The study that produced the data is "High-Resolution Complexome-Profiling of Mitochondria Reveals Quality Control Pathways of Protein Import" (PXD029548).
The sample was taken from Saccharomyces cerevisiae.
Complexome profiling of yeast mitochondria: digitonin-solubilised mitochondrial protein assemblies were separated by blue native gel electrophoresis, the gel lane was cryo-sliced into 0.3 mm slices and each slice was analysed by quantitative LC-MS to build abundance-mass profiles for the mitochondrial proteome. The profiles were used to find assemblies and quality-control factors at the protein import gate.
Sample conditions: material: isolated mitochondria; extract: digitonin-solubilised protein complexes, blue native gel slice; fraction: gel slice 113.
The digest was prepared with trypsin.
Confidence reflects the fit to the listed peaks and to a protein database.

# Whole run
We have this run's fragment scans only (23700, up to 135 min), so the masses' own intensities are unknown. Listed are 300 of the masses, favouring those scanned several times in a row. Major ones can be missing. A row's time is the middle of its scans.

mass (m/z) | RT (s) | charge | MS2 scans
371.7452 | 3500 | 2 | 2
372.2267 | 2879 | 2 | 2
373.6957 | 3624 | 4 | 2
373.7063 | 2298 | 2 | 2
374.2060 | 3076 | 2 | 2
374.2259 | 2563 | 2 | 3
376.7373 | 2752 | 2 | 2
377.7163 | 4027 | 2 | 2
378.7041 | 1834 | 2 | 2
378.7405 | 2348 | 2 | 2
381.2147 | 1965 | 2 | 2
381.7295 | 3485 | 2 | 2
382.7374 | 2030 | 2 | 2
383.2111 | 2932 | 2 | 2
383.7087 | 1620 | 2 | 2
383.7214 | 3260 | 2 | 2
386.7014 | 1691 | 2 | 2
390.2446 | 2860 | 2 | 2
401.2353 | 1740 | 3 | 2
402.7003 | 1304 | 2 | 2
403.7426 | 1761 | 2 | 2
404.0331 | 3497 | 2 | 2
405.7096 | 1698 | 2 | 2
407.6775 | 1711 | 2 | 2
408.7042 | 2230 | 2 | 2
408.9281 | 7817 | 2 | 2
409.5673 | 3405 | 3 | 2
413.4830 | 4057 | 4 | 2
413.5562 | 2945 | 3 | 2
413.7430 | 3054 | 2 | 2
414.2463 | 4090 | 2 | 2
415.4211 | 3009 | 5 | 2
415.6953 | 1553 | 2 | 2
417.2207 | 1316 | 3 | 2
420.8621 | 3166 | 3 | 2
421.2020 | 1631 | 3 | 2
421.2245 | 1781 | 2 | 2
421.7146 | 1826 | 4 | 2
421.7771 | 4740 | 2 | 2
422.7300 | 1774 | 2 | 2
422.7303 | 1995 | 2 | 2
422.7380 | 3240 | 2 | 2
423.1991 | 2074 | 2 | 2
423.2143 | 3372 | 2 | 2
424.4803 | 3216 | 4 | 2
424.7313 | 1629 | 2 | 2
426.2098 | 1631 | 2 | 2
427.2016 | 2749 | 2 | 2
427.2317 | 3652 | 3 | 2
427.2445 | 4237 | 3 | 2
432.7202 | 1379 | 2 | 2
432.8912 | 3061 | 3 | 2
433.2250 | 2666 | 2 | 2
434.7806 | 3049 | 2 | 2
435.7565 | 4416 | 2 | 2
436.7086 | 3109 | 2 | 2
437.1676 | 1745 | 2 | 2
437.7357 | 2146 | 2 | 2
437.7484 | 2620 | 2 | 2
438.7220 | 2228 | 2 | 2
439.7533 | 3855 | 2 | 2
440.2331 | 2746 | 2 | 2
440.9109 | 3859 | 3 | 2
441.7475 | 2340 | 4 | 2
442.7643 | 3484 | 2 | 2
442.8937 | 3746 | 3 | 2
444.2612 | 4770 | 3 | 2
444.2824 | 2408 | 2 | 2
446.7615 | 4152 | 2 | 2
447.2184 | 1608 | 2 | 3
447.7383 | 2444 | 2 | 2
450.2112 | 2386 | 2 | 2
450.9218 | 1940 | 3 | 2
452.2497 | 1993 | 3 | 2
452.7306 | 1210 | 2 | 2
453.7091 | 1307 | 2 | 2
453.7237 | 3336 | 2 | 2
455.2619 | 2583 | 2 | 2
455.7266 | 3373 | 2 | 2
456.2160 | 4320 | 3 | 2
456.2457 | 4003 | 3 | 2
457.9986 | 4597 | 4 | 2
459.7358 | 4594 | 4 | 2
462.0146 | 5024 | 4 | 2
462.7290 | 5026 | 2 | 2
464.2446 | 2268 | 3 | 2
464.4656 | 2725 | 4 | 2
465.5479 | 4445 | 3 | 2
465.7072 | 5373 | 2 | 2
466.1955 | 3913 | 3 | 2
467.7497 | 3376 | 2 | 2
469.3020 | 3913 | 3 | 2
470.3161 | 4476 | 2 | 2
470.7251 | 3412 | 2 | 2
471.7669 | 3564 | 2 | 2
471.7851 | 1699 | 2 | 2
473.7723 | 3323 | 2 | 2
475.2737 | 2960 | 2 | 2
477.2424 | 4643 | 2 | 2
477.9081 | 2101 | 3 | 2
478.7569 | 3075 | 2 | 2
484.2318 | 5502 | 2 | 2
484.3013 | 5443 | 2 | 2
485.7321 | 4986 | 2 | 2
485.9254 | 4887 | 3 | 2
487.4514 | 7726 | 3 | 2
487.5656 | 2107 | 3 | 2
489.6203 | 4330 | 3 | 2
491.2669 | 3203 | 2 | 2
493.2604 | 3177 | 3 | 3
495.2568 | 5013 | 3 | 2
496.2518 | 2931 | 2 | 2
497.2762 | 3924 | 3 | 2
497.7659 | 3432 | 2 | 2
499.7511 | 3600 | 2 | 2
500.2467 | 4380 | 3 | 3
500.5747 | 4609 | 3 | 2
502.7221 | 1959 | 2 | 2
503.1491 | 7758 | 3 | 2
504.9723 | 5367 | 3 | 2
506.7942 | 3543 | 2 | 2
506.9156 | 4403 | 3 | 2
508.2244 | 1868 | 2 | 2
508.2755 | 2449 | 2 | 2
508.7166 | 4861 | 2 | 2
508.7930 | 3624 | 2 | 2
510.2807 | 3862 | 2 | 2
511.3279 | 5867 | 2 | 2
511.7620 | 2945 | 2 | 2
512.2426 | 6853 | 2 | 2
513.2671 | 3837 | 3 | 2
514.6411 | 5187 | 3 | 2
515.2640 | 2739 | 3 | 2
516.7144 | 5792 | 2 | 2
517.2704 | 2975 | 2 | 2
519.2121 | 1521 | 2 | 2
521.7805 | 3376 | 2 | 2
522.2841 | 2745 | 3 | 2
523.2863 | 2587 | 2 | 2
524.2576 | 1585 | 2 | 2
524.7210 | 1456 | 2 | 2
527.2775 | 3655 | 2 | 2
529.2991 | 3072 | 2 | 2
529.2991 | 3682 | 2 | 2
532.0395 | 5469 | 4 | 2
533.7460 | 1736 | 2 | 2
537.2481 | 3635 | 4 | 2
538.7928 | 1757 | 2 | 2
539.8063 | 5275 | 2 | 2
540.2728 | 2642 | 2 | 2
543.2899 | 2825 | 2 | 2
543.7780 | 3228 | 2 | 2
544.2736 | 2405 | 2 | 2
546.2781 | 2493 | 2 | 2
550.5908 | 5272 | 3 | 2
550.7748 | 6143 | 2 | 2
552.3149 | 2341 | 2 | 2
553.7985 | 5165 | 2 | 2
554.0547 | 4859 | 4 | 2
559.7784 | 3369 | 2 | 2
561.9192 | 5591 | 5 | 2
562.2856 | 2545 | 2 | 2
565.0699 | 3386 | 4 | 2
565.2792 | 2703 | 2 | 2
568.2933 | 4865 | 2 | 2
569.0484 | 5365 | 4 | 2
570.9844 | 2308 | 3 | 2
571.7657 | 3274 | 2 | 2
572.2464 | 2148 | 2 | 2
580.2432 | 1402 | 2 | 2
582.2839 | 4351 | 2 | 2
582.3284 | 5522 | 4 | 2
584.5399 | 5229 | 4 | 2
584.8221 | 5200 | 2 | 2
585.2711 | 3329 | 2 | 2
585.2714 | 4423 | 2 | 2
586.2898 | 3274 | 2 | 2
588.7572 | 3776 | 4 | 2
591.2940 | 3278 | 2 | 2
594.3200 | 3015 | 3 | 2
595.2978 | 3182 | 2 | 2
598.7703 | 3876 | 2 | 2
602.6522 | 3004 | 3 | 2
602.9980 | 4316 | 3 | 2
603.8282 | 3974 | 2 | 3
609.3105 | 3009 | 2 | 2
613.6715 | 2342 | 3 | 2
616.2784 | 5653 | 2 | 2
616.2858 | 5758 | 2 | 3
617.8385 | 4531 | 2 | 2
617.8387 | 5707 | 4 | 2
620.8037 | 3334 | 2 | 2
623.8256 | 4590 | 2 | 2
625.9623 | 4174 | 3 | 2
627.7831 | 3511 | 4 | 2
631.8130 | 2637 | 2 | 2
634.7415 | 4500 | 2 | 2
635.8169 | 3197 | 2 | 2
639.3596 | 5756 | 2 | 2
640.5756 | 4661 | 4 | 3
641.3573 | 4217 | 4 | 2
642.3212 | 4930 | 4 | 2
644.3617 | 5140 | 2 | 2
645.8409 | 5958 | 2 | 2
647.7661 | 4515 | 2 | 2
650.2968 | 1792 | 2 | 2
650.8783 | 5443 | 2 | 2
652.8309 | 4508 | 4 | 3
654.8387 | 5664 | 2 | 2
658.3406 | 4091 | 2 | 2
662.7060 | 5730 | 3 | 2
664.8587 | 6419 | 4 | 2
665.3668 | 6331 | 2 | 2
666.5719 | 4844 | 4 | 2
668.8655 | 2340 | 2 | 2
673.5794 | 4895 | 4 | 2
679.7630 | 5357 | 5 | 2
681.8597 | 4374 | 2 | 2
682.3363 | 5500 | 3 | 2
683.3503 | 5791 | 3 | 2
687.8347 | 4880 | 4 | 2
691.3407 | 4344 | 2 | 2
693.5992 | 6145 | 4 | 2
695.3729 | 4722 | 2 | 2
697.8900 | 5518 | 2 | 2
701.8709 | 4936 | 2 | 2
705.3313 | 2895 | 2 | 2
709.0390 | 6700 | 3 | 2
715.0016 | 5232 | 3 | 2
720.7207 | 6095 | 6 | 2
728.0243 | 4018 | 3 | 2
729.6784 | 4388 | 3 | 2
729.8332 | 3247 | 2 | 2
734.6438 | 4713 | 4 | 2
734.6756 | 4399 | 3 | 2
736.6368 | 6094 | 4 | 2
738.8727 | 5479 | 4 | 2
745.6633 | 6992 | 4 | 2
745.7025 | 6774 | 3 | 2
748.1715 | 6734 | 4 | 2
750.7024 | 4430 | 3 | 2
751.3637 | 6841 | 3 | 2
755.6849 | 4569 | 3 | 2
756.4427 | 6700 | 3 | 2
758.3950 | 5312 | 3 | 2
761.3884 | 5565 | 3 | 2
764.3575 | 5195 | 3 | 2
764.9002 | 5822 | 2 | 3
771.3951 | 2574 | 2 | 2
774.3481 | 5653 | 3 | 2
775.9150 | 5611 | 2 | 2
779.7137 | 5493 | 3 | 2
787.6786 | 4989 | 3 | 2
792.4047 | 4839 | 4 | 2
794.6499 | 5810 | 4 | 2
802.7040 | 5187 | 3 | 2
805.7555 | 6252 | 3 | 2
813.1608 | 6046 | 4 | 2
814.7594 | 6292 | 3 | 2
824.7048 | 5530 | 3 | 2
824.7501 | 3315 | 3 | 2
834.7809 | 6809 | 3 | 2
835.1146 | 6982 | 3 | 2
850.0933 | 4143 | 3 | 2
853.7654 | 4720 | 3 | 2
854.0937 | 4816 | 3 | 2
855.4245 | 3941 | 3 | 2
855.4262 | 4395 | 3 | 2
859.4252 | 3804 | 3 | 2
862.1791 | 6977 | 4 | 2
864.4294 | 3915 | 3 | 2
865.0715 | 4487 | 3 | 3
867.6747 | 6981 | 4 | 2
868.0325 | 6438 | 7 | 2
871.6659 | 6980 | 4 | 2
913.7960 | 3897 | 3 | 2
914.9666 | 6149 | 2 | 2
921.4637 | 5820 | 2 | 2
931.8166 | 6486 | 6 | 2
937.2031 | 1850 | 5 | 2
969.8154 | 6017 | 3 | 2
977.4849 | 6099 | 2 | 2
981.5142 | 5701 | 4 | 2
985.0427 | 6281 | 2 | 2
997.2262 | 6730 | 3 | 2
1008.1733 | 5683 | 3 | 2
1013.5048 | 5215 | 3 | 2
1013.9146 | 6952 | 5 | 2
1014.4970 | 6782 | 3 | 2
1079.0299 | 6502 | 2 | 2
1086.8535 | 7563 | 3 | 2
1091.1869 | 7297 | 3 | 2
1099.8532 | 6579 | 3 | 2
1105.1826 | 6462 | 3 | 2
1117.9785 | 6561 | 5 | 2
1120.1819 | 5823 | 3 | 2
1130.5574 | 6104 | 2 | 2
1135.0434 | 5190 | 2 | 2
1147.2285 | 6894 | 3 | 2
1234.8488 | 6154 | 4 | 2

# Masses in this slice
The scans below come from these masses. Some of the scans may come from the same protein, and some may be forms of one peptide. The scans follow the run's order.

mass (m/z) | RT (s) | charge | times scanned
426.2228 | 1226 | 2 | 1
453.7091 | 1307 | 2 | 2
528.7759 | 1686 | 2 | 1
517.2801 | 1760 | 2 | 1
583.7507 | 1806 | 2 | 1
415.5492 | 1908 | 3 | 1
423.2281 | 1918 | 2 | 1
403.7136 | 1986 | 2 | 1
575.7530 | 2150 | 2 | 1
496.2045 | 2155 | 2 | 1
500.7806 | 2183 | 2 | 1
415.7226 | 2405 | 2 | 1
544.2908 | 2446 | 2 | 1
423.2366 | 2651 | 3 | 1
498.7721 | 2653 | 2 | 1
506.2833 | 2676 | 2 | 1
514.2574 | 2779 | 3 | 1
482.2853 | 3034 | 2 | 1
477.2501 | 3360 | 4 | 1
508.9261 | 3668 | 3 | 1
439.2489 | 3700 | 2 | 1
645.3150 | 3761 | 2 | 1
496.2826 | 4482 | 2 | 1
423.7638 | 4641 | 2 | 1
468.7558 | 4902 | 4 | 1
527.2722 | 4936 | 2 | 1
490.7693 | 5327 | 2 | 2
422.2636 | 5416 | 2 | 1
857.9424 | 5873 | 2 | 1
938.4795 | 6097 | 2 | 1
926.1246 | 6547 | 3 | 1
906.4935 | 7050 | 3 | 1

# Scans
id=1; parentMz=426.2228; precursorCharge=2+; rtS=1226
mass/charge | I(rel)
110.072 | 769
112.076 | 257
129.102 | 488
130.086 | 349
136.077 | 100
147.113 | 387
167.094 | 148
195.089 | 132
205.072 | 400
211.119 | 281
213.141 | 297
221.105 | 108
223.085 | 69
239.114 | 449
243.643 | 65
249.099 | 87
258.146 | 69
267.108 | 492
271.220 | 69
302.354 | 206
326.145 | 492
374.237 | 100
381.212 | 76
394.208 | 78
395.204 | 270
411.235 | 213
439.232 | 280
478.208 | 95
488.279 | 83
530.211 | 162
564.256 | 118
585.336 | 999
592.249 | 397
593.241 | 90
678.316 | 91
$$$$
Putative peptide: (+27.99)-THPNNIK 0.85; none of these 0.15
From: ATP synthase subunit gamma, mitochondrial (ATP3, P38077)
Peak identities:
585.34	y_5
110.07	immonium H
267.11	b_2
326.15	int. PNN
129.10	y_1-H2O
239.11	a_2
592.25	b_5
147.11	y_1
130.09	y_1-NH3
439.23	int. PNNI
564.26	a_5
374.24	y_3
478.21	b_4
249.10	b_2-H2O
488.28	y_4

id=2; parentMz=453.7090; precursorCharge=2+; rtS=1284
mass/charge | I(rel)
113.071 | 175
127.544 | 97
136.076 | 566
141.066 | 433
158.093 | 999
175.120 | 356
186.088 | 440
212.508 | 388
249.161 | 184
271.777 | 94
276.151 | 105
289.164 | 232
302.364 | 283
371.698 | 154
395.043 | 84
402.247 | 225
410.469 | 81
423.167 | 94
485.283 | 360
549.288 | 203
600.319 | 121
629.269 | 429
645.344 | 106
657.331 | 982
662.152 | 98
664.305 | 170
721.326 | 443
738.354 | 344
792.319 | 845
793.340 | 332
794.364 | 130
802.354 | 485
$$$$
Putative peptide: NAGDM(+15.99)INR 0.99
From: ATP synthase subunit gamma, mitochondrial (ATP3, P38077)
Peak identities:
158.09	a_2
657.33	y_6-CH4SO
721.33	y_6
186.09	b_2
485.28	y_4-CH4SO
175.12	y_1
289.16	y_2
402.25	y_3
549.29	y_4
664.31	y_5

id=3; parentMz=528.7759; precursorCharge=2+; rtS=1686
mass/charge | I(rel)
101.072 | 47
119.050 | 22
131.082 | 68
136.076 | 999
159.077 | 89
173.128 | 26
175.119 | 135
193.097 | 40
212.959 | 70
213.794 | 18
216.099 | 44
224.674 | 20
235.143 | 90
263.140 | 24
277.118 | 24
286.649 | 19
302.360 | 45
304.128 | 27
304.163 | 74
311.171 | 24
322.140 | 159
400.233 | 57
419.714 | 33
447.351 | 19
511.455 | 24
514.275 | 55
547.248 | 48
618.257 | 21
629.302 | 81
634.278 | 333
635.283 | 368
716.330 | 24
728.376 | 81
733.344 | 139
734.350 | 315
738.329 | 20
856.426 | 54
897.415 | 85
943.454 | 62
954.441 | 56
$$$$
Putative peptide: ISQVDNPQR 0.99
From: Arginine--tRNA ligase, mitochondrial (MSR1, P38714)
Peak identities:
175.12	y_1
629.30	y_5
728.38	y_6
943.45	y_8
400.23	y_3
514.28	y_4
856.43	y_7
101.07	immonium Q
419.71	y_7-H2O²⁺
173.13	a_2
311.17	b_3-H2O

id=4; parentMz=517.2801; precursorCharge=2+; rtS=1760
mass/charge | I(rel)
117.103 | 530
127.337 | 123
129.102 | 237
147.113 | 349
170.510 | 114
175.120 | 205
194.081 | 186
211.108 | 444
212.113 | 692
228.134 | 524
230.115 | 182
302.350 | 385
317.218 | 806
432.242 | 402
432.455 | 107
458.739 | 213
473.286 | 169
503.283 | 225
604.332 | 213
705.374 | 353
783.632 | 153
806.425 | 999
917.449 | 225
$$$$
Putative peptide: unknown

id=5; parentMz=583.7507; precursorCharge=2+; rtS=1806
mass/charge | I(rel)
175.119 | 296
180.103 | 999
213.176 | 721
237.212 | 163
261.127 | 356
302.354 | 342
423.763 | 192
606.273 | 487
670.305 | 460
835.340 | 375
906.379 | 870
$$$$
Putative peptide: IM(+15.99)ANDGC(+57.02)VDR 0.90
From: Large ribosomal subunit protein uL14m (MRPL38, P35996)
Peak identities:
906.38	y_8
606.27	y_5
835.34	y_7
261.13	b_2
175.12	y_1

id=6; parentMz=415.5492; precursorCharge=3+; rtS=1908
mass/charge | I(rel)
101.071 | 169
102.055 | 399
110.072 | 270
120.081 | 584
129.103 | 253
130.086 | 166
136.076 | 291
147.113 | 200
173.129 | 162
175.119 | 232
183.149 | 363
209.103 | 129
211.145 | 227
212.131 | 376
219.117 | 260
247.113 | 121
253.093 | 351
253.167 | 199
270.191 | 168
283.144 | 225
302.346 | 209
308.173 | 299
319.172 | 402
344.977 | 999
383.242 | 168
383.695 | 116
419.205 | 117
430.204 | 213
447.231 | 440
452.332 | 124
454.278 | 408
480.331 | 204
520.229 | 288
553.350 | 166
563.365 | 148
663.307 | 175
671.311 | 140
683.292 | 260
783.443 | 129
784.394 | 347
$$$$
Putative peptide: M(+15.99)VSQETVAHVK 0.95
From: Glutaredoxin-2 (GRX2, P17695)
Peak identities:
454.28	y_4
102.06	immonium E
110.07	immonium H
219.12	a_2
129.10	y_1-H2O
147.11	y_1
101.07	immonium Q
383.24	y_3
130.09	y_1-NH3
553.35	y_5
783.44	y_7
247.11	b_2
Another precursor seems to contribute: LRPITSEQGSR, 3+, precursor 415.23. Ions: y_1 175.12, b_2 270.19, y_3 319.17, y_4 447.23, b_4 480.33, y_6 663.31

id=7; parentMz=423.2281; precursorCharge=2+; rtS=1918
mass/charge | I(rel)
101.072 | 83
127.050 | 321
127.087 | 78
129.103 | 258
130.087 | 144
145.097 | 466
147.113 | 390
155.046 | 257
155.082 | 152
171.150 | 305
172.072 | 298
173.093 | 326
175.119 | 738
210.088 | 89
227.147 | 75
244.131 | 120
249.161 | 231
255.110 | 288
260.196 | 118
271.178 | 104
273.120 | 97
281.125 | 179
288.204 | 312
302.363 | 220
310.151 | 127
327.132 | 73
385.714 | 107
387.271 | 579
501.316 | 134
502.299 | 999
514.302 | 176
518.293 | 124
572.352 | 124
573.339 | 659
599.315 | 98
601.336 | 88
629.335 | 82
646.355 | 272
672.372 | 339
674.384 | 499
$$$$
Putative peptide: GNTGDILR 0.95
From: Outer spore wall protein 2 (OSW2, Q12202)
Peak identities:
175.12	y_1
573.34	y_5
674.38	y_6
288.20	y_2
172.07	b_2
255.11	b_3-H2O
155.05	b_2-NH3
385.71	y_7-H2O²⁺
271.18	y_2-NH3
273.12	b_3

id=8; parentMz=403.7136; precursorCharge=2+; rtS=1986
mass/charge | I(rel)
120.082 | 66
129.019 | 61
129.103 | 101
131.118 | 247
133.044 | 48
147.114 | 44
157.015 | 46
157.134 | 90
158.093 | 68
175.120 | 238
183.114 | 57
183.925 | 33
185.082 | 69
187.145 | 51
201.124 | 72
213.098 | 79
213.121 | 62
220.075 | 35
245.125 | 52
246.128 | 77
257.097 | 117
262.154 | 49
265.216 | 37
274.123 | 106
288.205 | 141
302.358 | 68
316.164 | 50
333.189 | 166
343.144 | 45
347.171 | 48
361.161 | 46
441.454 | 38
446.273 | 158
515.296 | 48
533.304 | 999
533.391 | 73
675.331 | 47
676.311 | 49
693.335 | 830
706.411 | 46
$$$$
Putative peptide: IC(+57.02)SLASR 0.99
From: Large ribosomal subunit protein uL14m (MRPL38, P35996)
Peak identities:
533.30	y_5
693.34	y_6
175.12	y_1
333.19	y_3
446.27	y_4
274.12	b_2
246.13	a_2
201.12	int. SL
158.09	y_1-NH3
183.11	int. SL-H2O
245.13	y_2-NH3
316.16	y_3-NH3
676.31	y_6-NH3
262.15	y_2
515.30	y_5-H2O
347.17	y_6²⁺
133.04	immonium C(cam)
675.33	y_6-H2O
343.14	b_3-H2O

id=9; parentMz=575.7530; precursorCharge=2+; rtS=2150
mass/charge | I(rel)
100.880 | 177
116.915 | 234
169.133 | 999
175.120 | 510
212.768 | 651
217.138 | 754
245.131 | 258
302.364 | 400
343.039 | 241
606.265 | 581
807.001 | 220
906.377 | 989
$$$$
Compared with scan 5, this peptide measures about 16.00 Da lighter. The peaks in common include that scan's y_1, y_5 and y_8. Moved by the same mass: scan 5's b_2 to 245.13.
Putative peptide: IMANDGC(+57.02)VDR 0.90
From: Large ribosomal subunit protein uL14m (MRPL38, P35996)
Peak identities:
906.38	y_8
217.14	a_2
606.27	y_5
175.12	y_1
245.13	b_2

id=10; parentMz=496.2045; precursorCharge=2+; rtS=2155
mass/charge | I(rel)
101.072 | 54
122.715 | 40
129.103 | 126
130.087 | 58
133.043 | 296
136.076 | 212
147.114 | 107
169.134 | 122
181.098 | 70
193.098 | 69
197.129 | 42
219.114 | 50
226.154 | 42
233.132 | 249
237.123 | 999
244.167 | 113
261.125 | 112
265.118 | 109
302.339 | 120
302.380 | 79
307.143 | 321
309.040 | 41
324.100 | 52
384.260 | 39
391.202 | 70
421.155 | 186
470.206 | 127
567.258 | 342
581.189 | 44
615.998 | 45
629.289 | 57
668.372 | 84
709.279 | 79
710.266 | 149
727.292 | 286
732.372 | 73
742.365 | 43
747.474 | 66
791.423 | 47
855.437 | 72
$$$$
Putative peptide: TYC(+57.02)PYC(+57.02)K 0.99
From: Glutaredoxin-2 (GRX2, P17695)
Peak identities:
237.12	a_2
567.26	y_4
307.14	y_2
133.04	immonium C(cam)
727.29	y_5
136.08	immonium Y
421.16	int. YC(+57.02)P
710.27	y_5-NH3
470.21	y_3
129.10	y_1-H2O
261.13	int. PY
265.12	b_2
147.11	y_1
130.09	y_1-NH3
324.10	int. YC(+57.02)

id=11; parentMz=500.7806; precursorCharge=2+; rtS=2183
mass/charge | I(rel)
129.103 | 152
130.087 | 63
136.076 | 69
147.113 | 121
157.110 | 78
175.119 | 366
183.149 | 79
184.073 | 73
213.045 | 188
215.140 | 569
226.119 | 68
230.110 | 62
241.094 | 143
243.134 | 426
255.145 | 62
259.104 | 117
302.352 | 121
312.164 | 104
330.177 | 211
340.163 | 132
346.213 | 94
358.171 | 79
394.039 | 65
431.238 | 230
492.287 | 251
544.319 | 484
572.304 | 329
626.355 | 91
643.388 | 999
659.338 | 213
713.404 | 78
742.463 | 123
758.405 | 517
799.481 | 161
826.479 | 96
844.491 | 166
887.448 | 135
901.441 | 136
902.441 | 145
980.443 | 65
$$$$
Putative peptide: GGSGVVLQQR 0.99
From: Protein PBN1 (PBN1, P25580)
Peak identities:
643.39	y_5
544.32	y_4
175.12	y_1
431.24	y_3
330.18	a_5
799.48	y_7
241.09	b_4-H2O
340.16	b_5-H2O
742.46	y_6
259.10	b_4
626.36	y_5-NH3
358.17	b_5
157.11	y_1-H2O
184.07	b_3-H2O
Another precursor seems to contribute: IEVSPEAQK, 2+, precursor 500.77. Ions: y_1 147.11, b_2 243.13, y_5 572.30, y_6 659.34, y_7 758.41, y_8 887.45

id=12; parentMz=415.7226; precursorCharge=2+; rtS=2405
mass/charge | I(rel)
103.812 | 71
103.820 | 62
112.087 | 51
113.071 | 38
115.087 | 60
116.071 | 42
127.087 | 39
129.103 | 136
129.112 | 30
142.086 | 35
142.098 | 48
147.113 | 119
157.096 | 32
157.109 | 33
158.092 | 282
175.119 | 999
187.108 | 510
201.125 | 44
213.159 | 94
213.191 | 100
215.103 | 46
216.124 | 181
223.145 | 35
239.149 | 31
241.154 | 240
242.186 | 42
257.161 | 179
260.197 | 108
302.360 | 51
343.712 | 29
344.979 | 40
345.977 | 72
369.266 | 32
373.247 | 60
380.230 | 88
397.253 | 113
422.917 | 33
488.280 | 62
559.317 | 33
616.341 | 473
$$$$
Putative peptide: DVGAAIER 0.95
From: Arginine--tRNA ligase, mitochondrial (MSR1, P38714)
Peak identities:
175.12	y_1
187.11	a_2
616.34	y_6
158.09	y_1-NH3
129.10	int. VG-CO
488.28	y_4
112.09	immonium R-NH3
215.10	b_2
157.11	y_1-H2O
559.32	y_5
157.10	int. VG
129.11	immonium R

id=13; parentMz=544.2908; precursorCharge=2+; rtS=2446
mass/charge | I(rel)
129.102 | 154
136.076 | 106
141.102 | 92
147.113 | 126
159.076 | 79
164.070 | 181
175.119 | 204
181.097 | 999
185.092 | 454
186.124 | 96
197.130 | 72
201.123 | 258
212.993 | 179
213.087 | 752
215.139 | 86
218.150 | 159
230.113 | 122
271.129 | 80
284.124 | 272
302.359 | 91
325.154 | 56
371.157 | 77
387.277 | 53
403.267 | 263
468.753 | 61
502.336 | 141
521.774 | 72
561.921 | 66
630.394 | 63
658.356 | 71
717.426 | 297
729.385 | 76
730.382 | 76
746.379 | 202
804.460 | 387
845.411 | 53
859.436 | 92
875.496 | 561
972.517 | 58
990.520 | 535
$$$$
Putative peptide: PDAMATLLQK 0.35; none of these 0.65
From: Uncharacterized protein YGR266W (YGR266W, P53326), if the peptide is right
Peak identities:
213.09	b_2
875.50	y_8
990.52	y_9
185.09	a_2
804.46	y_7
284.12	b_3
129.10	y_1-H2O
147.11	y_1
215.14	int. TL
197.13	int. TL-H2O
972.52	y_9-H2O

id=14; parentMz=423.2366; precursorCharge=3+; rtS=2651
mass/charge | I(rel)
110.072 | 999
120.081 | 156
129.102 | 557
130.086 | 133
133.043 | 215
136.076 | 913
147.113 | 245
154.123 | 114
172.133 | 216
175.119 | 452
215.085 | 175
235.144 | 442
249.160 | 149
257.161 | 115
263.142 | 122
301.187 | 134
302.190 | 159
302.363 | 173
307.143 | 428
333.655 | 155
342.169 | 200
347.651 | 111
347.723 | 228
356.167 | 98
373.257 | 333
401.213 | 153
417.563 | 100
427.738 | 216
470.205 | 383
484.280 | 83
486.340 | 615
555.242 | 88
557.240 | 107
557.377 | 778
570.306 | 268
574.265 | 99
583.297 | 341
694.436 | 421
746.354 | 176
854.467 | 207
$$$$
Putative peptide: KGDIC(+57.02)HAIVVR 0.99
From: Large ribosomal subunit protein uL14m (MRPL38, P35996)
Peak identities:
110.07	immonium H
557.38	y_5
486.34	y_4
175.12	y_1
694.44	y_6
373.26	y_3
570.31	y_10²⁺
347.72	y_6²⁺
427.74	y_7²⁺
133.04	immonium C(cam)
854.47	y_7
257.16	y_2-NH3
347.65	b_6-NH3²⁺
557.24	b_5-NH3
417.56	precursor-NH3³⁺
574.27	b_5
356.17	b_6²⁺
484.28	y_8²⁺

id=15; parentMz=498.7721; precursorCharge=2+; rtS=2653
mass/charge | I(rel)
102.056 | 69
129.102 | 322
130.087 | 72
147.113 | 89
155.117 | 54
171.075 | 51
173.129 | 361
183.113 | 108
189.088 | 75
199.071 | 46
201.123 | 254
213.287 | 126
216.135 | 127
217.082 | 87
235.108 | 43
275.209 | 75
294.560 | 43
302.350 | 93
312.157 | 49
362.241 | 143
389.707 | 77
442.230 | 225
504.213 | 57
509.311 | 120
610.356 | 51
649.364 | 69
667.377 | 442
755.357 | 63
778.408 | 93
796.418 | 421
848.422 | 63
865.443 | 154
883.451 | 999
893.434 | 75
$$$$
Putative peptide: LSYPSSSKK 0.99
From: Protein SGT1 (SGT1, Q08446)
Peak identities:
883.45	y_8
796.42	y_7
173.13	a_2
129.10	y_1-H2O
201.12	b_2
442.23	y_8²⁺
865.44	y_8-H2O
362.24	y_3
216.14	y_4-H2O²⁺
183.11	b_2-H2O
778.41	y_7-H2O
147.11	y_1
389.71	y_7-H2O²⁺
275.21	y_2
130.09	y_1-NH3

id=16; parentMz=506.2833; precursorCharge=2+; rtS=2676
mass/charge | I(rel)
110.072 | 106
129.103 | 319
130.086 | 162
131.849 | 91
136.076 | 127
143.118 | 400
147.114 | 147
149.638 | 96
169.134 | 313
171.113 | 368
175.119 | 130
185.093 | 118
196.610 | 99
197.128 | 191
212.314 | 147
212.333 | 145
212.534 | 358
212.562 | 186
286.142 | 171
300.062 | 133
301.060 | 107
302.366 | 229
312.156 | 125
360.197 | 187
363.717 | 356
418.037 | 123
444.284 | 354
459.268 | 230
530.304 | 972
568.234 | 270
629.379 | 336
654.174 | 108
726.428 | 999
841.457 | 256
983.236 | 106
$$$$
Putative peptide: VADPVAVANR 0.99
From: Arginine--tRNA ligase, mitochondrial (MSR1, P38714)
Peak identities:
726.43	y_7
530.30	y_5
143.12	a_2
171.11	b_2
363.72	y_7²⁺
629.38	y_6
169.13	int. PV-CO
841.46	y_8
459.27	y_4
197.13	int. PV
360.20	y_3
286.14	b_3
175.12	y_1
312.16	int. DPV

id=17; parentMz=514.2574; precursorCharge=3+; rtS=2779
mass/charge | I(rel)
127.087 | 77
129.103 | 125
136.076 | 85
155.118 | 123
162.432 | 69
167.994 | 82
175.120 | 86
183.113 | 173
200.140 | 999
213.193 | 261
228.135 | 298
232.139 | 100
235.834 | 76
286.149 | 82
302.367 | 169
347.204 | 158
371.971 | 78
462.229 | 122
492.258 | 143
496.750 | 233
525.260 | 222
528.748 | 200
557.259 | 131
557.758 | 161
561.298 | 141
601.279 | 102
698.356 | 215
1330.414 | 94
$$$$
Putative peptide: NIISGPGGM(+15.99)HVDTAR 0.90; NIISGP(+15.99)GGMHVDTAR 0.10
From: Mitochondrial import inner membrane translocase subunit TIM23 (TIM23, P32897)
Peak identities (first sequence):
200.14	a_2
228.14	b_2
496.75	y_10-CH4SO²⁺
525.26	y_11-CH4SO²⁺
698.36	y_6
528.75	y_10²⁺
557.76	y_11²⁺+i
347.20	y_3
561.30	y_5
557.26	y_11²⁺
462.23	y_4
175.12	y_1

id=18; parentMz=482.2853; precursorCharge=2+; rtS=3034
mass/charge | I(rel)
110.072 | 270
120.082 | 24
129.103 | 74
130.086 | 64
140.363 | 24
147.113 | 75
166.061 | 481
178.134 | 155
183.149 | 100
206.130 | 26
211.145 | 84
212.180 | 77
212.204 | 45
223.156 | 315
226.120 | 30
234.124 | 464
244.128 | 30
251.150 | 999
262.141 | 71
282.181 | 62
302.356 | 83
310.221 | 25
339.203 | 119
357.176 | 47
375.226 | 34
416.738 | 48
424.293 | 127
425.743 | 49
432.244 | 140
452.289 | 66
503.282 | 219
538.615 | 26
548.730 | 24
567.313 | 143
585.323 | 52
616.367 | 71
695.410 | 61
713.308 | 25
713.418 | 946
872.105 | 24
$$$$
Putative peptide: LHPLAGLDK 0.99
From: Mitochondrial import inner membrane translocase subunit TIM23 (TIM23, P32897)
Peak identities:
251.15	b_2
713.42	y_7
223.16	a_2
110.07	immonium H
503.28	y_5
567.31	int. PLAGLD
432.24	y_4
339.20	int. PLAG
183.15	int. PL-CO
211.15	int. PL
147.11	y_1
129.10	y_1-H2O
616.37	y_6
262.14	y_2
452.29	int. PLAGL
130.09	y_1-NH3
282.18	int. PLA
695.41	y_7-H2O
425.74	y_8²⁺
416.74	y_8-H2O²⁺
357.18	int. AGLD
375.23	y_3
244.13	y_2-H2O

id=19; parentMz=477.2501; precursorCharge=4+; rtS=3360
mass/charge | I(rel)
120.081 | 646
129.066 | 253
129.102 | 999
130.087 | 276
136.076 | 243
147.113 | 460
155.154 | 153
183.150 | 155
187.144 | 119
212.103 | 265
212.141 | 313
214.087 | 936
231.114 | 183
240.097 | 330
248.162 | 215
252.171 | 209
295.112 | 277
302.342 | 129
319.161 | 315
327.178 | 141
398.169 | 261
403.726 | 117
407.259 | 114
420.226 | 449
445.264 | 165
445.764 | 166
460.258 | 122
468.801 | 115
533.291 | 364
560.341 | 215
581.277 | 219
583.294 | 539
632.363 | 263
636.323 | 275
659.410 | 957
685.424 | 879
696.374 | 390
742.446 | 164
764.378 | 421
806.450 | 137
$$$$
Putative peptide: RHLNDQPNADIVTIGDK 0.99
From: ATP synthase subunit gamma, mitochondrial (ATP3, P38077)
Peak identities:
129.10	y_1-H2O
147.11	y_1
764.38	b_6
533.29	y_5
319.16	y_3
130.09	y_1-NH3
636.32	b_5
632.36	y_6
398.17	int. PNAD
581.28	b_10²⁺
407.26	b_3

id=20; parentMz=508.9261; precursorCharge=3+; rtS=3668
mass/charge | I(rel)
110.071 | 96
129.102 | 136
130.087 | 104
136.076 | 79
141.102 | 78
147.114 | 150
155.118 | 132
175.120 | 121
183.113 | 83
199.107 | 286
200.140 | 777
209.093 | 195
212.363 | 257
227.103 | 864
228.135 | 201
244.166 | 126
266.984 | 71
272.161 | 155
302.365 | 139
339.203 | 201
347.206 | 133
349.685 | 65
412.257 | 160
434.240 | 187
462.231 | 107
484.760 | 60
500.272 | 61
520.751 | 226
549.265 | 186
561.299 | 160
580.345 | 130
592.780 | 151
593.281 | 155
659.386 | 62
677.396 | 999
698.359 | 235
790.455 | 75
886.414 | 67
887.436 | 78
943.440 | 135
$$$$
Compared with scan 17, the neutral mass is about 15.99 Da lighter. Shared peaks include that scan's b_2, y_1, y_3, y_4, y_5 and y_6. Moved by the same mass, divided by the ion's charge: scan 17's y_10²⁺ to 520.75, y_11²⁺ to 549.27.
Putative peptide: NIISGPGGMHVDTAR 0.99
From: Mitochondrial import inner membrane translocase subunit TIM23 (TIM23, P32897)
Peak identities:
200.14	a_2
698.36	y_6
520.75	y_10²⁺
228.14	b_2
549.27	y_11²⁺
561.30	y_5
593.28	y_12²⁺+i
592.78	y_12²⁺
943.44	y_9
347.21	y_3
175.12	y_1
462.23	y_4
110.07	immonium H
886.41	y_8
349.69	y_6²⁺

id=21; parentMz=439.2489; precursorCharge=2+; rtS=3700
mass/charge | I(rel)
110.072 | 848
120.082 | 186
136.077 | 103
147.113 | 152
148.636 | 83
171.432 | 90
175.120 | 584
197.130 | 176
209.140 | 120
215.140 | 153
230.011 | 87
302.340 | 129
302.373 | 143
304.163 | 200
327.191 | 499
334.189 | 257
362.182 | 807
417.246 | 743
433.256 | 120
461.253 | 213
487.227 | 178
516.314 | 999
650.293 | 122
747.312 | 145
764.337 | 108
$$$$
Putative peptide: (-17.03)-QLHVLER 0.99
From: Protein ERP3 (ERP3, Q12403)
Peak identities:
516.31	y_4
110.07	immonium H
362.18	b_3
417.25	y_3
175.12	y_1
327.19	y_5²⁺
334.19	a_3
461.25	b_4
304.16	y_2
197.13	a_2
433.26	a_4

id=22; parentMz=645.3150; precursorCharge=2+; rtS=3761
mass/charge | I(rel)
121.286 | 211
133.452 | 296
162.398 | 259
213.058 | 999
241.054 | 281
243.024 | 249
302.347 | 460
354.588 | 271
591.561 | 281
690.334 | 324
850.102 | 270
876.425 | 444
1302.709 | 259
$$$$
Putative peptide: GELNSVDDALEK 0.60; none of these 0.40
From: Protein adenylyltransferase SelO, mitochondrial (FMP40, Q08968), if the peptide is right
Peak identities:
876.43	y_8
690.33	y_6

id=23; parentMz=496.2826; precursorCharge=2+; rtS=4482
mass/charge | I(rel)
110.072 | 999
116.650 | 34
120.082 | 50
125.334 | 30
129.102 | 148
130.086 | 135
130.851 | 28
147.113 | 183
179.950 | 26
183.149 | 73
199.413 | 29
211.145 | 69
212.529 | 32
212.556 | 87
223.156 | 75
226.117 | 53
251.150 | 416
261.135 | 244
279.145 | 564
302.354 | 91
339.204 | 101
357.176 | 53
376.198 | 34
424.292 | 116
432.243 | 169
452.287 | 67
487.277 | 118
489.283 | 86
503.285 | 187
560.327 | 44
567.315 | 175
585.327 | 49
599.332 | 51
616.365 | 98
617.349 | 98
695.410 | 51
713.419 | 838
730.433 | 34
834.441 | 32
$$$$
Compared with scan 18, the neutral mass is about 27.99 Da heavier. Shared peaks include that scan's y_1, y_4, y_5, y_6 and y_7. Moved by the same mass: that scan's b_2 to 279.15.
Putative peptide: (+27.99)-LHPLAGLDK 0.85; none of these 0.15
From: Mitochondrial import inner membrane translocase subunit TIM23 (TIM23, P32897)
Peak identities:
110.07	immonium H
713.42	y_7
279.15	b_2
251.15	a_2
261.14	b_2-H2O
503.29	y_5
147.11	y_1
567.32	int. PLAGLD
432.24	y_4
129.10	y_1-H2O
130.09	y_1-NH3
487.28	precursor-H2O²⁺
339.20	int. PLAG
617.35	b_6
616.37	y_6
489.28	b_4
183.15	int. PL-CO
211.15	int. PL
452.29	int. PLAGL
357.18	int. AGLD
695.41	y_7-H2O
599.33	b_6-H2O
560.33	b_5
730.43	b_7
376.20	b_3

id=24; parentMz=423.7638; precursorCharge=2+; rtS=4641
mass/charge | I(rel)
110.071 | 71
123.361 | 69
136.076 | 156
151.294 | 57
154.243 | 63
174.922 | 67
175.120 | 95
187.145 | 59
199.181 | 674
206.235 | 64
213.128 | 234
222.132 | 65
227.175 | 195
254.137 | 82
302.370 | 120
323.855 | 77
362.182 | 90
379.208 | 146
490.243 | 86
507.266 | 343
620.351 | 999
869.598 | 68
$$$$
Putative peptide: LIIQFGR 0.98
From: UDP-N-acetylglucosamine transferase subunit ALG13 (ALG13, P53178)
Peak identities:
620.35	y_5
199.18	a_2
507.27	y_4
227.18	b_2
379.21	y_3
175.12	y_1
362.18	y_3-NH3
490.24	y_4-NH3
254.14	y_4²⁺

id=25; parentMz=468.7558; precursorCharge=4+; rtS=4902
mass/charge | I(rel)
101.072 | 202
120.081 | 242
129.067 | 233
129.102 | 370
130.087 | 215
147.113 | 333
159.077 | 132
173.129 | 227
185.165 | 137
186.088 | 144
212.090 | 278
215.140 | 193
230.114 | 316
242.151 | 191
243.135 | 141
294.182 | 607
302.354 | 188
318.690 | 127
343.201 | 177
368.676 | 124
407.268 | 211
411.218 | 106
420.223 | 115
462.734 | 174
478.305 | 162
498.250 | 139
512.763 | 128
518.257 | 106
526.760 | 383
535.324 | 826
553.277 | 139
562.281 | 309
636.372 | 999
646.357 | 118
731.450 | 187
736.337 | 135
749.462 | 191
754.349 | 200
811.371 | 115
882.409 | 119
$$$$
Putative peptide: GKHDTAGSIGAGALTGALFK 0.99
From: Mitochondrial import inner membrane translocase subunit TIM23 (TIM23, P32897)
Peak identities:
636.37	y_6
535.32	y_5
294.18	y_2
526.76	b_12²⁺
129.10	y_1-H2O
147.11	y_1
230.11	int. TAG
562.28	b_13²⁺
120.08	immonium F
129.07	int. AG
130.09	y_1-NH3
407.27	y_3
101.07	int. AG-CO
754.35	b_8
215.14	int. LT
749.46	y_7
242.15	int. IGA
731.45	y_7-H2O
343.20	int. GALT
462.73	b_10²⁺
478.31	y_4
186.09	int. GAG
553.28	b_13-H2O²⁺
498.25	b_11²⁺
736.34	b_8-H2O
159.08	int. TG
318.69	y_6²⁺
368.68	b_8-H2O²⁺

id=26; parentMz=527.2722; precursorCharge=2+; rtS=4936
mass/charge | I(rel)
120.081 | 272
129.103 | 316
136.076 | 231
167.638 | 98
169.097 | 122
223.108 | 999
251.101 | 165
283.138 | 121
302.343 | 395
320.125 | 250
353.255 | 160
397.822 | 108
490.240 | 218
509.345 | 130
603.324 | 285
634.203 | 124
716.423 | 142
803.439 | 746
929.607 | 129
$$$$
Putative peptide: SYSLIWER 0.99
From: Uncharacterized protein YGR266W (YGR266W, P53326)
Peak identities:
223.11	a_2
803.44	y_6
603.32	y_4
320.13	b_3-H2O
136.08	immonium Y
490.24	y_3
251.10	b_2

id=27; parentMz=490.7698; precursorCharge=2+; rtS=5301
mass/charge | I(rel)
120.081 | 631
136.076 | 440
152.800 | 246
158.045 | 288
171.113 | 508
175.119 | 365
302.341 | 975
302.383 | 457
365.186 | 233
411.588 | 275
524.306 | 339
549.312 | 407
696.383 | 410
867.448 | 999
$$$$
Putative peptide: LGNFNLFR 0.99
From: Protein adenylyltransferase SelO, mitochondrial (FMP40, Q08968)
Peak identities:
867.45	y_7
120.08	immonium F
171.11	b_2
696.38	y_5
549.31	y_4
175.12	y_1

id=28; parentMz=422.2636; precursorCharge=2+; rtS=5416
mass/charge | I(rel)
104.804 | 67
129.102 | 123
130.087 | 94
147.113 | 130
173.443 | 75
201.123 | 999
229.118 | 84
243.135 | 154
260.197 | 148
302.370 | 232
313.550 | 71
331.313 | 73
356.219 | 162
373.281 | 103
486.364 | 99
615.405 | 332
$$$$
Putative peptide: DLELLLK 0.99
From: Protein adenylyltransferase SelO, mitochondrial (FMP40, Q08968)
Peak identities:
201.12	a_2
615.41	y_5
356.22	int. LEL
243.14	int. LE
260.20	y_2
147.11	y_1
129.10	y_1-H2O
373.28	y_3
486.36	y_4
130.09	y_1-NH3
229.12	b_2

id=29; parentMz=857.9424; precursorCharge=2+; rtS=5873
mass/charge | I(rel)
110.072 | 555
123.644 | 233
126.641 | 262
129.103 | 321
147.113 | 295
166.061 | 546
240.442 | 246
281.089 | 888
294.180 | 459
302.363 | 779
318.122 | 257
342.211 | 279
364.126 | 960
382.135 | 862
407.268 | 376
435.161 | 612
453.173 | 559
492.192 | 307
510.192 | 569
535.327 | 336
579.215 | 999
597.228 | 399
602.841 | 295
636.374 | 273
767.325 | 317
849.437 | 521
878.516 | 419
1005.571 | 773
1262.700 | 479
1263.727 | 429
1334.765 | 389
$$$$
Relative to scan 25, the neutral mass is about 157.12 Da lighter. Shared peaks include that scan's y_1, y_2, y_3, y_5 and y_6. Shifted by that mass: that scan's b_8 to 597.23 (b_6 here).
Putative peptide: (+27.99)-HDTAGSIGAGALTGALFK 0.90
From: Mitochondrial import inner membrane translocase subunit TIM23 (TIM23, P32897)
Peak identities:
579.22	b_6-H2O
364.13	b_3-H2O
281.09	b_2
382.14	b_3
1005.57	y_11
435.16	b_4-H2O
510.19	b_5
453.17	b_4
110.07	immonium H
166.06	b_1
849.44	precursor-NH3²⁺
1262.70	y_14
294.18	y_2
597.23	b_6
407.27	y_3
535.33	y_5
129.10	y_1-H2O
767.33	b_8
492.19	b_5-H2O
147.11	y_1
636.37	y_6

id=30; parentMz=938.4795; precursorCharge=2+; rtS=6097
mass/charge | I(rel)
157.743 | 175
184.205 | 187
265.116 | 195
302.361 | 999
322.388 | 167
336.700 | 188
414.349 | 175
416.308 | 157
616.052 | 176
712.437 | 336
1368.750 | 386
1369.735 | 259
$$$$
Putative peptide: YTDQPEGPIYPLDVLR 0.60; none of these 0.40
From: Arginine--tRNA ligase, mitochondrial (MSR1, P38714), if the peptide is right
Peak identities:
1368.75	y_12
712.44	y_6
265.12	b_2

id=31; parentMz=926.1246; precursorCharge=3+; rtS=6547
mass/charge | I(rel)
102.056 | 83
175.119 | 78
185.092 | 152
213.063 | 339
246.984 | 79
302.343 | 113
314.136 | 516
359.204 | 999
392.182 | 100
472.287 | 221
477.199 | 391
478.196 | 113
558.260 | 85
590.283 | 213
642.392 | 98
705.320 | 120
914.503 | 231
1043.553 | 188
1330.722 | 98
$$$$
Putative peptide: (+27.99)-GVEYLDLEEEQLSSLEGSQGLIPSR 0.90
From: Mitochondrial import inner membrane translocase subunit TIM23 (TIM23, P32897)
Peak identities:
359.20	y_3
314.14	b_3
477.20	b_4
914.50	y_9
472.29	y_4
590.28	b_5
1043.55	y_10
185.09	b_2
705.32	b_6
392.18	int. VEY
1330.72	y_13
642.39	y_6
102.06	immonium E
175.12	y_1

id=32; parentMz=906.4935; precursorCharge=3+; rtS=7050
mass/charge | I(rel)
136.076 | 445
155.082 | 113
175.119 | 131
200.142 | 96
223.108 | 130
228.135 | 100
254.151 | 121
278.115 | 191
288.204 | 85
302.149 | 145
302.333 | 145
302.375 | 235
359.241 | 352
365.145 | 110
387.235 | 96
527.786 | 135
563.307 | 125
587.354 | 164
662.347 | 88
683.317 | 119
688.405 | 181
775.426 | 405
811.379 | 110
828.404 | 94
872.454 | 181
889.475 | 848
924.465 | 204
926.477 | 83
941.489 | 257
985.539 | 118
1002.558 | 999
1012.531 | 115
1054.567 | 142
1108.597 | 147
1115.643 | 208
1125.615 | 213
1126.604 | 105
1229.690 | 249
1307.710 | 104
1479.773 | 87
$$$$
Putative peptide: GPFLGNNAGILALSYNIINSTIDALR 0.99
From: Mitochondrial import inner membrane translocase subunit TIM23 (TIM23, P32897)
Peak identities:
1002.56	y_9
889.48	y_8
136.08	immonium Y
775.43	y_7
359.24	y_3
941.49	b_10
1229.69	y_11
1125.62	b_12
1115.64	y_10
924.47	b_10-NH3
278.12	int. YN
872.45	y_8-NH3
688.41	y_6
587.35	y_5
1108.60	b_12-NH3
302.15	b_3
1054.57	b_11
175.12	y_1
683.32	b_7-NH3
985.54	y_9-NH3
155.08	b_2
811.38	b_9-NH3
365.15	int. SYN
1307.71	b_14-H2O
228.14	int. NI
200.14	int. NI-CO
828.40	b_9
1479.77	y_13
288.20	y_2

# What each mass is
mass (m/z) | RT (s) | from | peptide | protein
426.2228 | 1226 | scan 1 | (+27.99)-THPNNIK | ATP3
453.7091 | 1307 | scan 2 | NAGDM(+15.99)INR | ATP3
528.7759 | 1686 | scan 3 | ISQVDNPQR | MSR1
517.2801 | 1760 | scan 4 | unknown | -
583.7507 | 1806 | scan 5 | IM(+15.99)ANDGC(+57.02)VDR | MRPL38
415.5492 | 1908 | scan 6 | M(+15.99)VSQETVAHVK | GRX2
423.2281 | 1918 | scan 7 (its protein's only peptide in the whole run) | GNTGDILR | OSW2 (rests on one peptide)
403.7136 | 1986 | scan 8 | IC(+57.02)SLASR | MRPL38
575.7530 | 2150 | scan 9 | IMANDGC(+57.02)VDR | MRPL38
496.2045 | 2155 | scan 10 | TYC(+57.02)PYC(+57.02)K | GRX2
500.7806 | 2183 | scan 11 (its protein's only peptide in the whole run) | GGSGVVLQQR | PBN1 (rests on one peptide)
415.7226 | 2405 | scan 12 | DVGAAIER | MSR1
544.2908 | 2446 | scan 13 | PDAMATLLQK (only a guess) | YGR266W, if the peptide is right
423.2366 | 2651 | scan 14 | KGDIC(+57.02)HAIVVR | MRPL38
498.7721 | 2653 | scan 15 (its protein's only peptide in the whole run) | LSYPSSSKK | SGT1 (rests on one peptide)
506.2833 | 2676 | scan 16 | VADPVAVANR | MSR1
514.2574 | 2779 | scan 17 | NIISGPGGM(+15.99)HVDTAR (site uncertain) | TIM23
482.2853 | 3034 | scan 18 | LHPLAGLDK | TIM23
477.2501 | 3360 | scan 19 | RHLNDQPNADIVTIGDK | ATP3
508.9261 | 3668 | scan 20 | NIISGPGGMHVDTAR | TIM23
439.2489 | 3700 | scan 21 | (-17.03)-QLHVLER | ERP3
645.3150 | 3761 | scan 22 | GELNSVDDALEK (uncertain) | FMP40, if the peptide is right
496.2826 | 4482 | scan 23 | (+27.99)-LHPLAGLDK | TIM23
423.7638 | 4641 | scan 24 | LIIQFGR | ALG13
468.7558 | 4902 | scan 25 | GKHDTAGSIGAGALTGALFK | TIM23
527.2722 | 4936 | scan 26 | SYSLIWER | YGR266W
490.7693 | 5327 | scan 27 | LGNFNLFR | FMP40
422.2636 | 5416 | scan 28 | DLELLLK | FMP40
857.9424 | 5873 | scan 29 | (+27.99)-HDTAGSIGAGALTGALFK | TIM23
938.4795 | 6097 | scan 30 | YTDQPEGPIYPLDVLR (uncertain) | MSR1, if the peptide is right
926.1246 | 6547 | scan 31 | (+27.99)-GVEYLDLEEEQLSSLEGSQGLIPSR | TIM23
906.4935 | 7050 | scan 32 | GPFLGNNAGILALSYNIINSTIDALR | TIM23

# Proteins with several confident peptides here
- Scans 1, 2 and 19: 3 peptides of ATP synthase subunit gamma, mitochondrial (ATP3, P38077). These scans cover residues 130-146, 154-160 and 276-283 of its 311 residues.
- Scans 3, 12 and 16: 3 peptides of Arginine--tRNA ligase, mitochondrial (MSR1, P38714). These scans cover residues 116-125, 387-394 and 476-484 of its 643 residues. Scan 30 may belong here too.
- Scans 5, 8, 9 and 14: 3 peptides of Large ribosomal subunit protein uL14m (MRPL38, P35996). These scans cover residues 65-75, 111-120 and 130-136 of its 138 residues.
- Scans 6 and 10: 2 peptides of Glutaredoxin-2 (GRX2, P17695). These scans cover residues 35-45 and 59-65 of its 143 residues.
- Scans 17, 18, 20, 23, 25, 29, 31 and 32: 6 peptides of Mitochondrial import inner membrane translocase subunit TIM23 (TIM23, P32897). These scans cover residues 43-91 and 145-190 of its 222 residues.
- Scans 27 and 28: 2 peptides of Protein adenylyltransferase SelO, mitochondrial (FMP40, Q08968). These scans cover residues 228-235 and 403-409 of its 688 residues. Scan 22 may belong here too.